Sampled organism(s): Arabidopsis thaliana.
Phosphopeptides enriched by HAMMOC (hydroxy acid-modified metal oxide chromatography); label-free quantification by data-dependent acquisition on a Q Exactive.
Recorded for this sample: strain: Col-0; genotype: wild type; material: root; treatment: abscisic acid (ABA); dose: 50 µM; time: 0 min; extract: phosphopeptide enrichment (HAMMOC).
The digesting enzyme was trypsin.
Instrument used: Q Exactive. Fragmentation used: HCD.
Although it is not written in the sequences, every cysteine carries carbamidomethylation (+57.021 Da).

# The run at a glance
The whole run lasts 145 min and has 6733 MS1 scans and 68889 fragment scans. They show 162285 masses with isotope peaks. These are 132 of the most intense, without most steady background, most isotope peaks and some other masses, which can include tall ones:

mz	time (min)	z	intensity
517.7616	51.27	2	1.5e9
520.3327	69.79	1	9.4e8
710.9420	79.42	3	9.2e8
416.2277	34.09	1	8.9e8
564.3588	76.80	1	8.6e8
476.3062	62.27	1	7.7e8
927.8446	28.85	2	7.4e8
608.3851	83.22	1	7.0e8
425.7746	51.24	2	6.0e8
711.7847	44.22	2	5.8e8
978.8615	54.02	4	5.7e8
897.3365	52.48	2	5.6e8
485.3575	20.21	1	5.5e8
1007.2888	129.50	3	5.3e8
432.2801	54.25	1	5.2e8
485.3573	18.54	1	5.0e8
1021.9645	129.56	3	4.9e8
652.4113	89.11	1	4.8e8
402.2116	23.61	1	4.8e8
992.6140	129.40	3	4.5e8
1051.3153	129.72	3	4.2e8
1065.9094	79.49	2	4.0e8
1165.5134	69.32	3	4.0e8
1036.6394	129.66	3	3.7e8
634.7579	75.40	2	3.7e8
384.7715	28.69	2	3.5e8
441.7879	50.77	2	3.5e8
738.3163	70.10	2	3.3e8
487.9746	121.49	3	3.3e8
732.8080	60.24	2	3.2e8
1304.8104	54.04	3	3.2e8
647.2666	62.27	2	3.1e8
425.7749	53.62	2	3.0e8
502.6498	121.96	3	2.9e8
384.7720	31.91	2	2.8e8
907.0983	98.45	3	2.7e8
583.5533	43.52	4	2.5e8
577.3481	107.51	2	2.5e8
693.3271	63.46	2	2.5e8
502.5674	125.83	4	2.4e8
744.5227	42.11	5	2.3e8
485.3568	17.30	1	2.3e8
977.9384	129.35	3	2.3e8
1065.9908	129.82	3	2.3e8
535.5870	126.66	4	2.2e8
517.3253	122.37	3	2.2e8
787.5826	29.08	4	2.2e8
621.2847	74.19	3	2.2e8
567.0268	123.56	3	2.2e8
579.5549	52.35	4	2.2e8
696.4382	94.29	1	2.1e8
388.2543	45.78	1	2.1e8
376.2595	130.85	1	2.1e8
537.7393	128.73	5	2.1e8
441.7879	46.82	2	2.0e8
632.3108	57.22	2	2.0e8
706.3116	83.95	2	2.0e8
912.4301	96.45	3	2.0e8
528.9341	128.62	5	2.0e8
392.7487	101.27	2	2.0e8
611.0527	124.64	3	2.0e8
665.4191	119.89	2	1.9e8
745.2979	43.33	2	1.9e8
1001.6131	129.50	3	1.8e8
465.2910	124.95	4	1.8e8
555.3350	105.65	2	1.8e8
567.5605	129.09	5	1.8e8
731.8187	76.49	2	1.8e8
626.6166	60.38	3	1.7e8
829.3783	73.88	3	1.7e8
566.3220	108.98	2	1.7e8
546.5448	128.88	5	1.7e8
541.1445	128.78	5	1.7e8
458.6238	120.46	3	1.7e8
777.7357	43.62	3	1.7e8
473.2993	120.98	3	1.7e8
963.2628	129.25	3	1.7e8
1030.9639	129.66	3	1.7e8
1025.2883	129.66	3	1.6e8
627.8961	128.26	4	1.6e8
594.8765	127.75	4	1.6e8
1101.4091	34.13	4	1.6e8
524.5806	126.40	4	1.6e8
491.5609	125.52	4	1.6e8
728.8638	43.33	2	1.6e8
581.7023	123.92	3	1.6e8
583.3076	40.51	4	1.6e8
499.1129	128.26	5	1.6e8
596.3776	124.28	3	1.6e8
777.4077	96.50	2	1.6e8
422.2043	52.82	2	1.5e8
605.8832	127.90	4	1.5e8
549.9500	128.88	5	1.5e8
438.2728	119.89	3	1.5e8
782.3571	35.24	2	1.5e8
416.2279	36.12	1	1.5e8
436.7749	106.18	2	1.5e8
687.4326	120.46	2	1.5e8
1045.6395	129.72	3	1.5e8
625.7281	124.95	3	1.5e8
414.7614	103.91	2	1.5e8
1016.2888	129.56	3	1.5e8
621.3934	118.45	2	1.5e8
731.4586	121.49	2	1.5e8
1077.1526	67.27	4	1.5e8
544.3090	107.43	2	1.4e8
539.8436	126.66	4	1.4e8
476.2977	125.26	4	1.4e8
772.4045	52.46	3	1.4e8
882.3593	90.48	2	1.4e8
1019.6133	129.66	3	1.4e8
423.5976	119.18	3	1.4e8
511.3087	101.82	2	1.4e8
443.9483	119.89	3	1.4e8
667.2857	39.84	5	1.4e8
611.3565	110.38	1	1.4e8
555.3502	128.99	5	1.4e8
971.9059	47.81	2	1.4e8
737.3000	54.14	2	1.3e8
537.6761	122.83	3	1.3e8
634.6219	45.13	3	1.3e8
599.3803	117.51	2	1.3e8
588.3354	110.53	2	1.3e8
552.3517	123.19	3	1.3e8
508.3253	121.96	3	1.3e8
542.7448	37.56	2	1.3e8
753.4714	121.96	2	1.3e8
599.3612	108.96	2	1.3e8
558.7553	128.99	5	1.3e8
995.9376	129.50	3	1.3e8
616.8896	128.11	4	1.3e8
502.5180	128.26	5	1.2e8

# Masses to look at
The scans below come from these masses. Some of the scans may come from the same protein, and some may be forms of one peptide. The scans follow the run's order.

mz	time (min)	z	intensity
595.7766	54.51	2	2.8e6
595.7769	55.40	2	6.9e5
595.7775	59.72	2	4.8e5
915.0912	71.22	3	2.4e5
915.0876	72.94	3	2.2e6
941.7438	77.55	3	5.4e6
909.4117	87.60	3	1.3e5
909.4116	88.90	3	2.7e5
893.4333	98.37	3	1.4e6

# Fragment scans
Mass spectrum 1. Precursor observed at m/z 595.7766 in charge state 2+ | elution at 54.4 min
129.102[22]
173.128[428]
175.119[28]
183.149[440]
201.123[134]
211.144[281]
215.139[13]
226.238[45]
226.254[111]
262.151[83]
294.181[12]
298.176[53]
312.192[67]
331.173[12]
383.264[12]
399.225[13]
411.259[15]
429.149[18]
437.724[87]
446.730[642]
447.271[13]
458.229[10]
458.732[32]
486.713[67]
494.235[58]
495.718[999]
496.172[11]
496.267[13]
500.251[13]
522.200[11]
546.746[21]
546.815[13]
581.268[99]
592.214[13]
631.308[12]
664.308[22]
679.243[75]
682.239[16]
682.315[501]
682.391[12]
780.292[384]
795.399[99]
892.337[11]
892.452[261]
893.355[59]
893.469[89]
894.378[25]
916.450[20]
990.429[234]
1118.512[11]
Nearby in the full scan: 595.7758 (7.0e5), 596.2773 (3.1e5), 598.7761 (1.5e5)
Marked peaks: a2 (173.128), y1 (175.119), internal LP-CO (183.149), b2 (201.123), internal LP (211.144), internal IT (215.139), y2 (262.151), internal PIT-H2O (294.181), b3 (298.176), internal PIT (312.192), y3-H3PO4 (331.173), a4 (383.264), internal PITS (399.225), b4 (411.259), y3 (429.149), y8-H3PO4²⁺ (446.730), y8-H2O²⁺ (486.713), y4-H3PO4 (494.235), y8²⁺ (495.718), y5-H3PO4 (581.268), y4 (592.214), y5 (679.243), y6-H3PO4 (682.315), y6 (780.292), y7-H3PO4 (795.399), y8-H3PO4 (892.452), y8 (990.429)
Interpretation: SLPITSYS(+79.97)SR
Conf.: 0.95
Protein: LEAF RUST 10 DISEASE-RESISTANCE LOCUS RECEPTOR-LIKE PROTEIN KINASE-like 1.4 (LRK10L-1.4, F4HQ17)

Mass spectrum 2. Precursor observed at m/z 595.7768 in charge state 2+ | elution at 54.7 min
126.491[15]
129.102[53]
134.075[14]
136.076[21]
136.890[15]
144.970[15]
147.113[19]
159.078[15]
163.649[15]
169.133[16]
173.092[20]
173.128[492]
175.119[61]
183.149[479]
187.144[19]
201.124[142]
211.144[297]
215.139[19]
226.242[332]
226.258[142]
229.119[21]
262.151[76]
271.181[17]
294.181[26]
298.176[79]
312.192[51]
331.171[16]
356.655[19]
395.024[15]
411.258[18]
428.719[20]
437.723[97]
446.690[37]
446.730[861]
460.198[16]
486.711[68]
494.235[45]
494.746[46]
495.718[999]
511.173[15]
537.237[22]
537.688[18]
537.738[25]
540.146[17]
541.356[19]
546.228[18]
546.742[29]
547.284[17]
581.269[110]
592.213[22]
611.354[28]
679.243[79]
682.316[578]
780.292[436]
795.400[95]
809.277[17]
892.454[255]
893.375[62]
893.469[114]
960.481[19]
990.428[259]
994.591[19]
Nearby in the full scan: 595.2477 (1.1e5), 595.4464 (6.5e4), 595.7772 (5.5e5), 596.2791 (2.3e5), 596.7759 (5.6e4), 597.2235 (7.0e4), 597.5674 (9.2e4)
Same precursor as scan 1 and at about the same time. Shared peaks include scan 1's b4, y1, y2, y4, y5, y6, y8 and y8²⁺.
Marked peaks: Imm-Y (136.076), a2 (173.128), y1 (175.119), internal LP-CO (183.149), internal IT-CO (187.144), b2 (201.124), internal LP (211.144), internal IT (215.139), y2 (262.151), internal PIT-H2O (294.181), b3 (298.176), internal PIT (312.192), y3-H3PO4 (331.171), b4 (411.258), y8-H3PO4²⁺ (446.730), y8-H2O²⁺ (486.711), y4-H3PO4 (494.235), y8²⁺ (495.718), y5-H3PO4 (581.269), y4 (592.213), y5 (679.243), y6-H3PO4 (682.316), y6 (780.292), y7-H3PO4 (795.400), y8-H3PO4 (892.454), y7 (893.375), y8 (990.428)
Interpretation: SLPITSYS(+79.97)SR
Conf.: 0.95
Protein: LEAF RUST 10 DISEASE-RESISTANCE LOCUS RECEPTOR-LIKE PROTEIN KINASE-like 1.4 (LRK10L-1.4, F4HQ17)

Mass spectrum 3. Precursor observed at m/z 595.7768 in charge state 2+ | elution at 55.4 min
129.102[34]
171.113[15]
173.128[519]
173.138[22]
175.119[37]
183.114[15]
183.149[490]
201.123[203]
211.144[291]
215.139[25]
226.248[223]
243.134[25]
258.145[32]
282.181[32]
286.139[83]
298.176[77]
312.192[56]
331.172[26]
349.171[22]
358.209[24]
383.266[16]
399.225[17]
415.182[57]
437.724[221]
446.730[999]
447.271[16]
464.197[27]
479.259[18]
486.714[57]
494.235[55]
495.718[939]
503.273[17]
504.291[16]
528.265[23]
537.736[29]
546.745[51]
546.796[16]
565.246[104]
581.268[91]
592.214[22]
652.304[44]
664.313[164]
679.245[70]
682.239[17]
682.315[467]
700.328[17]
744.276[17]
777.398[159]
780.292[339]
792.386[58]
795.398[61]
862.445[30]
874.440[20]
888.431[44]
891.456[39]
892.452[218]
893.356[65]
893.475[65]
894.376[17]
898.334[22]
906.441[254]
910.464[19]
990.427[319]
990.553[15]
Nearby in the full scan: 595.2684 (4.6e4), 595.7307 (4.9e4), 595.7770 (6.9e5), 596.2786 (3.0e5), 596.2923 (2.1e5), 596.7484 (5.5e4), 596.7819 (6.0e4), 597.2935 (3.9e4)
Same precursor as scan 2. A modification may sit on another residue here, which would move the fragments between the two sites. Recurring here: that scan's b2, b3, y1, y4, y5, y6, y8 and y8²⁺.
Marked peaks: a2 (173.128), y1 (175.119), b2-H2O (183.114), internal LP-CO (183.149), b2 (201.123), internal LP (211.144), internal IT (215.139), b3 (298.176), internal PIT (312.192), y3-H3PO4 (331.172), internal PITS (399.225), y8-H3PO4²⁺ (446.730), y8-H2O²⁺ (486.714), y4-H3PO4 (494.235), y8²⁺ (495.718), y9-H3PO4²⁺ (503.273), y5-H3PO4 (581.268), y4 (592.214), y5 (679.245), y6-H3PO4 (682.315), y6 (780.292), y7-H3PO4 (795.398), y8-H3PO4 (892.452), y8 (990.427)
Interpretation: SLPITSYSS(+79.97)R
Conf.: 0.55
Alternative assignments: SLPITSYS(+79.97)SR, probability 0.45
Positional isomers that this scan does not fully resolve.
Protein: LEAF RUST 10 DISEASE-RESISTANCE LOCUS RECEPTOR-LIKE PROTEIN KINASE-like 1.4 (LRK10L-1.4, F4HQ17)

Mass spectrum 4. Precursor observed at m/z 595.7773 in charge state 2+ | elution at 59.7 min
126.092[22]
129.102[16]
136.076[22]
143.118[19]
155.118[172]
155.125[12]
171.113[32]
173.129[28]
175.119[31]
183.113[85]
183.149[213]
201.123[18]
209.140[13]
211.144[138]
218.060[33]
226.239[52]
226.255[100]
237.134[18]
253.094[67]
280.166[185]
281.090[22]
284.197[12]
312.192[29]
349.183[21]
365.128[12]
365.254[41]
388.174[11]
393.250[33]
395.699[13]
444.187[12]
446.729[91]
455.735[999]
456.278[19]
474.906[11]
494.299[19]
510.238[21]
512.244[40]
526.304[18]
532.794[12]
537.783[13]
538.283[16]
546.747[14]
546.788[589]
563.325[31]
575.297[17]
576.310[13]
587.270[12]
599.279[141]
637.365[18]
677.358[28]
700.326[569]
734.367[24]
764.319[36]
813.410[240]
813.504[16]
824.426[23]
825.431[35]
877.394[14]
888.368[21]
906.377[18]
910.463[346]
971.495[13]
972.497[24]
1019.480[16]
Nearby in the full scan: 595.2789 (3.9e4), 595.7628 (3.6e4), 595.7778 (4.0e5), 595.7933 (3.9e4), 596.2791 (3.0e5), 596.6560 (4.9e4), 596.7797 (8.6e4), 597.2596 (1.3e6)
Marked peaks: Imm-Y (136.076), y1 (175.119), b2-H3PO4 (183.113), internal LP-CO (183.149), internal LP (211.144), a2 (253.094), b3-H3PO4 (280.166), b2 (281.090), internal PIT (312.192), y3 (349.183), b4-H3PO4 (393.250), y8-H2O²⁺ (446.729), y8²⁺ (455.735), b5-H3PO4 (494.299), y4 (512.244), parent-H3PO4²⁺ (546.788), y5 (599.279), y6 (700.326), y7 (813.410), y8 (910.463)
Interpretation: S(+79.97)LPITSYSSR
Conf.: 0.99
Protein: LEAF RUST 10 DISEASE-RESISTANCE LOCUS RECEPTOR-LIKE PROTEIN KINASE-like 1.4 (LRK10L-1.4, F4HQ17)

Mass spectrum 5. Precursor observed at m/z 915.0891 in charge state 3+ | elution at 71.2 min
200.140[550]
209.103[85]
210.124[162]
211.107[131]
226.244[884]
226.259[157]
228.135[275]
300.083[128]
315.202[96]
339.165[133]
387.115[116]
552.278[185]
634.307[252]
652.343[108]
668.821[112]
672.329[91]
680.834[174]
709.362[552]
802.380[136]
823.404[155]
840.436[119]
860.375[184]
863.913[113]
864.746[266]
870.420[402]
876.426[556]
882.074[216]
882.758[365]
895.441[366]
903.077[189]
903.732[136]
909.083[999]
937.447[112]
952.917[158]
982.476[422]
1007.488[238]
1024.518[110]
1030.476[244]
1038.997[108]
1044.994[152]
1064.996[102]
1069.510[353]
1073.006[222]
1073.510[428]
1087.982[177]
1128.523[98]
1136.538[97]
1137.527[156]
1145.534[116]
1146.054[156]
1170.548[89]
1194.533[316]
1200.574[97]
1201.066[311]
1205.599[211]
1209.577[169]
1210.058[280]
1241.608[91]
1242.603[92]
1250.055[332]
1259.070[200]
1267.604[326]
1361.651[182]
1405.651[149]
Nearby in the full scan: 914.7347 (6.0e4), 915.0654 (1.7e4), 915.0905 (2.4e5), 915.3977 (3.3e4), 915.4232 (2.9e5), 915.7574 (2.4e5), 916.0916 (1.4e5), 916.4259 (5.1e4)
Marked peaks: a2 (200.140), b2-H2O (210.124), b2-NH3 (211.107), b2 (228.135), b3-NH3 (339.165), b5-NH3 (552.278), y11²⁺ (634.307), y5 (652.343), y12-H3PO4²⁺ (668.821), y6 (709.362), b7-NH3 (823.404), b7 (840.436), y15²⁺ (860.375), y7 (895.441), parent-H2O³⁺ (909.083), y8 (982.476), b9-NH3 (1007.488), b9 (1024.518), y18²⁺ (1030.476), y19-H3PO4²⁺ (1038.997), y9 (1069.510), y19²⁺ (1087.982), y20-H2O²⁺ (1128.523), y20²⁺ (1137.527), y21-H3PO4²⁺ (1145.534), y10 (1170.548), y21²⁺ (1194.533), b11-NH3 (1205.599), y22-H3PO4²⁺ (1209.577), y22-NH3²⁺ (1250.055), y11 (1267.604)
Interpretation: QVQNVDRPSPTSS(+79.97)PTSSWGYNSLR
Conf.: 0.90
Alternative assignments: QVQNVDRPSPTS(+79.97)SPTSSWGYNSLR, probability 0.10
Positional isomers that this scan does not fully resolve.
Protein: Ferric reduction oxidase 2 (FRO2, P92949)

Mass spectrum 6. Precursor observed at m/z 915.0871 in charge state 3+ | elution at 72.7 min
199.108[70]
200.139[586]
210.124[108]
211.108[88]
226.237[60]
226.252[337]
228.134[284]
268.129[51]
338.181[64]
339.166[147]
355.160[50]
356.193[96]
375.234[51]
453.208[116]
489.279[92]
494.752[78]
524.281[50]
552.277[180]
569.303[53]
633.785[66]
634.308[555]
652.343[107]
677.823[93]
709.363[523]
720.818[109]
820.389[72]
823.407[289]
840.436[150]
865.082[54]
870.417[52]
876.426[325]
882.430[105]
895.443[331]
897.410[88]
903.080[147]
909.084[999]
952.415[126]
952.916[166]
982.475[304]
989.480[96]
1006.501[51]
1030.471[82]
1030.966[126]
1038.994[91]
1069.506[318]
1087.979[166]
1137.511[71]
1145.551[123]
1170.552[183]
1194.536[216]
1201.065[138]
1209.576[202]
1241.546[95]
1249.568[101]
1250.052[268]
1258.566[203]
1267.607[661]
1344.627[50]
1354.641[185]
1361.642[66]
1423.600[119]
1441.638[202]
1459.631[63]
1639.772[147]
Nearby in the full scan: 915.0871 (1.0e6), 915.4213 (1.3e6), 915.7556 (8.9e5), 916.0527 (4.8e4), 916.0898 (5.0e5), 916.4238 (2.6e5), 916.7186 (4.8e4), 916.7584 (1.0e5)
The same precursor as scan 5, but 2 min later. A modification may sit on another residue here, which would move the fragments between the two sites. The peaks in common include that scan's y9, y10, y11, y11²⁺, y18²⁺, y19²⁺, y20²⁺ and y21²⁺.
Marked peaks: internal PT (199.108), a2 (200.139), b2-H2O (210.124), b2-NH3 (211.108), b2 (228.134), b3-H2O (338.181), b3-NH3 (339.166), b3 (356.193), y3 (375.234), b4-NH3 (453.208), y4 (489.279), b5-NH3 (552.277), b5 (569.303), y11²⁺ (634.308), y5 (652.343), y12²⁺ (677.823), y6 (709.363), y15²⁺ (820.389), b7-NH3 (823.407), b7 (840.436), parent-H3PO4³⁺ (882.430), y7 (895.443), parent-H2O³⁺ (909.084), y17²⁺ (952.415), y17²⁺+i (952.916), y8 (982.475), b9-H3PO4 (1006.501), y18²⁺ (1030.471), y18²⁺+i (1030.966), y19-H3PO4²⁺ (1038.994), y9 (1069.506), y19²⁺ (1087.979), y20²⁺ (1137.511), y21-H3PO4²⁺ (1145.551), y10 (1170.552), y21²⁺ (1194.536), y22-H3PO4²⁺ (1209.576), y22-H2O²⁺ (1249.568), y22-NH3²⁺ (1250.052), y22²⁺ (1258.566), y11 (1267.607), y12 (1354.641), b13-NH3 (1459.631), y15 (1639.772)
Interpretation: QVQNVDRPS(+79.97)PTSSPTSSWGYNSLR
Conf.: 0.98
Protein: Ferric reduction oxidase 2 (FRO2, P92949)

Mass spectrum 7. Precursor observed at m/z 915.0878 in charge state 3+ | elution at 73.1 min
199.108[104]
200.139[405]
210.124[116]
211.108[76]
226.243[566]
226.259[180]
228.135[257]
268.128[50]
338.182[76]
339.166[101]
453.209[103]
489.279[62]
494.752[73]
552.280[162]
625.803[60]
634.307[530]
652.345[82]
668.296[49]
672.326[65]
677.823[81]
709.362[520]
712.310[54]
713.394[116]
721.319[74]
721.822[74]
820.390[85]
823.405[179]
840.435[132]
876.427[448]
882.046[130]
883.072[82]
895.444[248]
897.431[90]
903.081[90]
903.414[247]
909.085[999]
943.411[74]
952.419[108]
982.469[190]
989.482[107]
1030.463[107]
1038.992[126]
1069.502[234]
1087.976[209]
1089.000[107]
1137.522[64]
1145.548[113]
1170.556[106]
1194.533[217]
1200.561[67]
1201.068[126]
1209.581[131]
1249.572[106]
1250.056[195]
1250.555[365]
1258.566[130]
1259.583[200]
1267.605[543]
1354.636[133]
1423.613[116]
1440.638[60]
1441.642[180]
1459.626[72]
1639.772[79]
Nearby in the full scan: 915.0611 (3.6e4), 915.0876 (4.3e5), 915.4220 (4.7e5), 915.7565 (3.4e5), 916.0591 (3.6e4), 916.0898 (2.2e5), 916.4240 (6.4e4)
Same precursor as scan 6 and at about the same time. Shared peaks include that scan's y15, y15²⁺, y17²⁺, y18²⁺, y19²⁺, y20²⁺, y21²⁺ and y22²⁺.
Marked peaks: internal PT (199.108), a2 (200.139), b2-H2O (210.124), b2-NH3 (211.108), b2 (228.135), b3-H2O (338.182), b3-NH3 (339.166), b4-NH3 (453.209), y4 (489.279), b5-NH3 (552.280), y11-NH3²⁺ (625.803), y11²⁺ (634.307), y5 (652.345), y12²⁺ (677.823), y6 (709.362), y15²⁺ (820.390), b7-NH3 (823.405), b7 (840.435), y7 (895.444), parent-H2O³⁺ (909.085), y17-H2O²⁺ (943.411), y17²⁺ (952.419), y8 (982.469), y18²⁺ (1030.463), y19-H3PO4²⁺ (1038.992), y9 (1069.502), y19²⁺ (1087.976), y20²⁺ (1137.522), y21-H3PO4²⁺ (1145.548), y10 (1170.556), y21²⁺ (1194.533), y22-H3PO4²⁺ (1209.581), y22-NH3²⁺ (1250.056), y22-NH3²⁺+i (1250.555), y22²⁺ (1258.566), y11 (1267.605), y12 (1354.636), b13-NH3 (1459.626), y15 (1639.772)
Interpretation: QVQNVDRPS(+79.97)PTSSPTSSWGYNSLR
Conf.: 0.98
Protein: Ferric reduction oxidase 2 (FRO2, P92949)

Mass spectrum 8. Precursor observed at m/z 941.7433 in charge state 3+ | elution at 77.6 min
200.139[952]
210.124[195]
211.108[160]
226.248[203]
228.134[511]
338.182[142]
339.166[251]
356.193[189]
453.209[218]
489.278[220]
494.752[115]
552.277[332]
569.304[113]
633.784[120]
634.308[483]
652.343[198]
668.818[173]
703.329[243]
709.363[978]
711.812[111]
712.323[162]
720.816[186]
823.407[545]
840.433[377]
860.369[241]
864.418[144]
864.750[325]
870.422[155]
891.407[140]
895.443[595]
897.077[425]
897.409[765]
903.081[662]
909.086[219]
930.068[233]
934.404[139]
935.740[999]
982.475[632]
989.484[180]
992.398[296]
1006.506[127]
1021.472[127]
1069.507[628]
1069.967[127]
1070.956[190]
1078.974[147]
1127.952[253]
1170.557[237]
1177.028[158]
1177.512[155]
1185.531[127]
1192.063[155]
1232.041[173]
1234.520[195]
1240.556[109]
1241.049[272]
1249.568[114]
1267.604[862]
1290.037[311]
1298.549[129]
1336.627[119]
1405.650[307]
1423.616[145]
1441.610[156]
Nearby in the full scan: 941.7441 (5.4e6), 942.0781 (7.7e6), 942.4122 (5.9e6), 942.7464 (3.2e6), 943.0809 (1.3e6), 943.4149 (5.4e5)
Against scan 5, the neutral mass is about 79.96 Da heavier. The peaks in common include that scan's y6, y7, y8, y9, y10, y11, y11²⁺ and y15²⁺. Shifted by that mass, divided by the ion's charge: that scan's y19²⁺ to 1127.952, y21²⁺ to 1234.520.
Marked peaks: a2 (200.139), b2-H2O (210.124), b2-NH3 (211.108), b2 (228.134), b3-H2O (338.182), b3-NH3 (339.166), b3 (356.193), b4-NH3 (453.209), y4 (489.278), b5-NH3 (552.277), b5 (569.304), y11²⁺ (634.308), y5 (652.343), y12-H3PO4²⁺ (668.818), y6 (709.363), b7-NH3 (823.407), b7 (840.433), y15²⁺ (860.369), y7 (895.443), parent-H3PO4³⁺ (909.086), parent-H2O³⁺ (935.740), y8 (982.475), y17²⁺ (992.398), b9-H3PO4 (1006.506), y9 (1069.507), y19-H3PO4²⁺ (1078.974), y19²⁺ (1127.952), y10 (1170.557), y21-H3PO4²⁺ (1185.531), y21²⁺ (1234.520), y22-H3PO4²⁺ (1249.568), y11 (1267.604), y22-NH3²⁺ (1290.037), y22²⁺ (1298.549), y12-H3PO4 (1336.627)
Interpretation: QVQNVDRPS(+79.97)PTSS(+79.97)PTSSWGYNSLR
Conf.: 0.80
Alternative assignments: QVQNVDRPSPTS(+79.97)S(+79.97)PTSSWGYNSLR, probability 0.10; QVQNVDRPSPT(+79.97)SS(+79.97)PTSSWGYNSLR, probability 0.05
Positional isomers that this scan does not fully resolve.
Protein: Ferric reduction oxidase 2 (FRO2, P92949)

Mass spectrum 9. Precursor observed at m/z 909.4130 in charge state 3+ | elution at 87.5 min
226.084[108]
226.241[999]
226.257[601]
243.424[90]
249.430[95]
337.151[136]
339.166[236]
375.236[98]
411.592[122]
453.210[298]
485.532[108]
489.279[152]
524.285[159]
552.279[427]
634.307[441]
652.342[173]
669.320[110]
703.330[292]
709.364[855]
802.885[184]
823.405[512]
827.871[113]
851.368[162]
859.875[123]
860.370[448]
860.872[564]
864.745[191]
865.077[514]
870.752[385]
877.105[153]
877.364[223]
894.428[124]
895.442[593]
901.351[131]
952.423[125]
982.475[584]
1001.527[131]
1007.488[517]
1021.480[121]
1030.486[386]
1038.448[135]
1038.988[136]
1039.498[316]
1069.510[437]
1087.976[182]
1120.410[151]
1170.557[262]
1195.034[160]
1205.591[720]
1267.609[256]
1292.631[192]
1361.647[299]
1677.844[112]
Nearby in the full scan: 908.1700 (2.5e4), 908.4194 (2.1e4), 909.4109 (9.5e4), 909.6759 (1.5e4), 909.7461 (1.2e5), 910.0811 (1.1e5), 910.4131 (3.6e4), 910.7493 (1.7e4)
Compared with scan 6, this peptide measures about 17.02 Da lighter. Shared peaks include scan 6's y7, y8, y9, y10, y11, y11²⁺, y17²⁺ and y19²⁺. Shifted by that mass: scan 6's b3 to 339.166, b5 to 552.279, b7 to 823.405.
Marked peaks: b3 (339.166), y3 (375.236), b4 (453.210), y4 (489.279), a5 (524.285), b5 (552.279), y11²⁺ (634.307), y5 (652.342), y6 (709.364), b7 (823.405), y15-H2O²⁺ (851.368), y15²⁺ (860.370), y15²⁺+i (860.872), y7 (895.442), y17²⁺ (952.423), y8 (982.475), b9 (1007.488), y19-H3PO4²⁺ (1038.988), y19-H3PO4²⁺+i (1039.498), y9 (1069.510), y19²⁺ (1087.976), y10 (1170.557), b11 (1205.591), y11 (1267.609), b12 (1292.631), b13-H3PO4 (1361.647)
Interpretation: (-17.03)-QVQNVDRPSPTSS(+79.97)PTSSWGYNSLR
Conf.: 0.95
Protein: Ferric reduction oxidase 2 (FRO2, P92949)

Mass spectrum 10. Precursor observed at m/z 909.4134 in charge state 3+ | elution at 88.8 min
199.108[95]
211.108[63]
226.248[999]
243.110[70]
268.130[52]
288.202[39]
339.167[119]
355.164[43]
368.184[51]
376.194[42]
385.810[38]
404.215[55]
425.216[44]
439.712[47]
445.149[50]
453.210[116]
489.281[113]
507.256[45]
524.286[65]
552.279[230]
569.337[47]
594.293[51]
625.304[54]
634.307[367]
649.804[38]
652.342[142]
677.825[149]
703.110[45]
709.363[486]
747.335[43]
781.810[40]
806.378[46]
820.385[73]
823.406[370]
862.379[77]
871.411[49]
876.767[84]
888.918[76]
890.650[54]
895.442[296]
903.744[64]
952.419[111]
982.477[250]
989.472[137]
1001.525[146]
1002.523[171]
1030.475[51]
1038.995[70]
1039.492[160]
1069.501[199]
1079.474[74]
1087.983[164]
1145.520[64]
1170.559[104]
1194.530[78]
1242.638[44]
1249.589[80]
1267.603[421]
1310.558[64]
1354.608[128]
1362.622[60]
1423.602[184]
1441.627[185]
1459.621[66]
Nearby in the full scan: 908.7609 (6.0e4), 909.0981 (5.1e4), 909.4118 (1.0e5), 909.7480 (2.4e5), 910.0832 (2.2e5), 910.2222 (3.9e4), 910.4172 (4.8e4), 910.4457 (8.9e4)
The same precursor as scan 9. A modification may sit on another residue here, which would move the fragments between the two sites. The peaks in common include scan 9's y7, y8, y9, y10, y11, y11²⁺, y17²⁺ and y19²⁺.
Marked peaks: internal PT (199.108), b2 (211.108), internal QN (243.110), y2 (288.202), b3 (339.167), a4 (425.216), y7-NH3²⁺ (439.712), b4 (453.210), y4 (489.281), a5 (524.286), b5 (552.279), b11-H3PO4²⁺ (594.293), y11-H2O²⁺ (625.304), y11²⁺ (634.307), y5 (652.342), y12²⁺ (677.825), y6 (709.363), b7-NH3 (806.378), y15²⁺ (820.385), b7 (823.406), y7 (895.442), parent-NH3³⁺ (903.744), y17²⁺ (952.419), y8 (982.477), b9-H3PO4 (989.472), y18²⁺ (1030.475), y19-H3PO4²⁺ (1038.995), y19-H3PO4²⁺+i (1039.492), y9 (1069.501), y19-NH3²⁺ (1079.474), y19²⁺ (1087.983), y10 (1170.559), y21²⁺ (1194.530), y11-H2O (1249.589), y11 (1267.603), b13-H2O (1441.627), b13 (1459.621)
Interpretation: (-17.03)-QVQNVDRPS(+79.97)PTSSPTSSWGYNSLR
Conf.: 0.98
Protein: Ferric reduction oxidase 2 (FRO2, P92949)

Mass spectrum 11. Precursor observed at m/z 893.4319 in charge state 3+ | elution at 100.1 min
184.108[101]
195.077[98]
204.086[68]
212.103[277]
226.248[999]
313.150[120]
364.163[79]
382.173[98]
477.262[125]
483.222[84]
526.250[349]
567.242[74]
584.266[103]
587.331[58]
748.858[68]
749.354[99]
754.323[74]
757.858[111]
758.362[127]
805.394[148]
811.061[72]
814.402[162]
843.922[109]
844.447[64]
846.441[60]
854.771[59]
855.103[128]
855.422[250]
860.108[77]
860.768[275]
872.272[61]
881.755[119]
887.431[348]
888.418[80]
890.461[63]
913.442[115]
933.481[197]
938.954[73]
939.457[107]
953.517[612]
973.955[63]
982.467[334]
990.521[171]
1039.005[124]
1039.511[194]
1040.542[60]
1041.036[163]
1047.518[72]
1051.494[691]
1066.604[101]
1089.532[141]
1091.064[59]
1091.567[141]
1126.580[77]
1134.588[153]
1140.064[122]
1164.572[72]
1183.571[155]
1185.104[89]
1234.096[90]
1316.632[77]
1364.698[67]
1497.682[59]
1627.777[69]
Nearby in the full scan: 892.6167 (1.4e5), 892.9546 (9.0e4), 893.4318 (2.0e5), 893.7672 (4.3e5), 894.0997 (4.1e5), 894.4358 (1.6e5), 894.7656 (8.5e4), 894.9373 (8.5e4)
Marked peaks: a2 (184.108), b2-NH3 (195.077), b2 (212.103), b3 (313.150), b4-H2O (382.173), y9-H3PO4²⁺ (477.262), b5-H2O (483.222), y9²⁺ (526.250), b6-H2O (584.266), y5 (587.331), b15-H2O²⁺ (748.858), b15-NH3²⁺ (749.354), y6 (754.323), b15²⁺ (757.858), b15²⁺+i (758.362), b16-H2O²⁺ (805.394), b16²⁺ (814.402), y16-H3PO4²⁺ (846.441), y24³⁺ (855.422), parent-H3PO4³⁺ (860.768), parent-H2O³⁺ (887.431), y18-H3PO4²⁺ (933.481), y17²⁺ (938.954), y17²⁺+i (939.457), y9-H3PO4 (953.517), y18-NH3²⁺ (973.955), y18²⁺ (982.467), y19²⁺ (1039.005), y19²⁺+i (1039.511), y20-H3PO4²⁺ (1040.542), y9 (1051.494), y10-H3PO4 (1066.604), y20²⁺ (1089.532), y21-H3PO4²⁺ (1091.064), y21-H3PO4²⁺+i (1091.567), y22-H3PO4²⁺ (1134.588), y21²⁺ (1140.064), y10 (1164.572), y22²⁺ (1183.571), y23-H3PO4²⁺ (1185.104), y23²⁺ (1234.096), y12 (1364.698), b15-NH3 (1497.682), b16 (1627.777)
Interpretation: NPTSTTISSSSNHSLLPSIS(+79.97)NLANR
Conf.: 0.95
Protein: LEAF RUST 10 DISEASE-RESISTANCE LOCUS RECEPTOR-LIKE PROTEIN KINASE-like 1.4 (LRK10L-1.4, F4HQ17)

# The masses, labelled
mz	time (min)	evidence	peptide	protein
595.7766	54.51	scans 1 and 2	SLPITSYS(+79.97)SR	LRK10L-1.4
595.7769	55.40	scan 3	SLPITSYSS(+79.97)R (site uncertain)	LRK10L-1.4
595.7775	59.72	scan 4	S(+79.97)LPITSYSSR	LRK10L-1.4
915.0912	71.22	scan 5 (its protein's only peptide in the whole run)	QVQNVDRPSPTSS(+79.97)PTSSWGYNSLR (site uncertain)	FRO2 (rests on one peptide)
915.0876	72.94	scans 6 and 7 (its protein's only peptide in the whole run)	QVQNVDRPS(+79.97)PTSSPTSSWGYNSLR	FRO2 (rests on one peptide)
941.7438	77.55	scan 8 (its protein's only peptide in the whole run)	QVQNVDRPS(+79.97)PTSS(+79.97)PTSSWGYNSLR (site uncertain)	FRO2 (rests on one peptide)
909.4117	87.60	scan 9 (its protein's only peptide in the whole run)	(-17.03)-QVQNVDRPSPTSS(+79.97)PTSSWGYNSLR	FRO2 (rests on one peptide)
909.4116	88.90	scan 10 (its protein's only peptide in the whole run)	(-17.03)-QVQNVDRPS(+79.97)PTSSPTSSWGYNSLR	FRO2 (rests on one peptide)
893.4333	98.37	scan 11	NPTSTTISSSSNHSLLPSIS(+79.97)NLANR	LRK10L-1.4

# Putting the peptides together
- Scans 1, 2, 3, 4 and 11: 2 peptides of LEAF RUST 10 DISEASE-RESISTANCE LOCUS RECEPTOR-LIKE PROTEIN KINASE-like 1.4 (LRK10L-1.4, F4HQ17). These scans cover residues 277-286 and 291-315 of its 663 residues.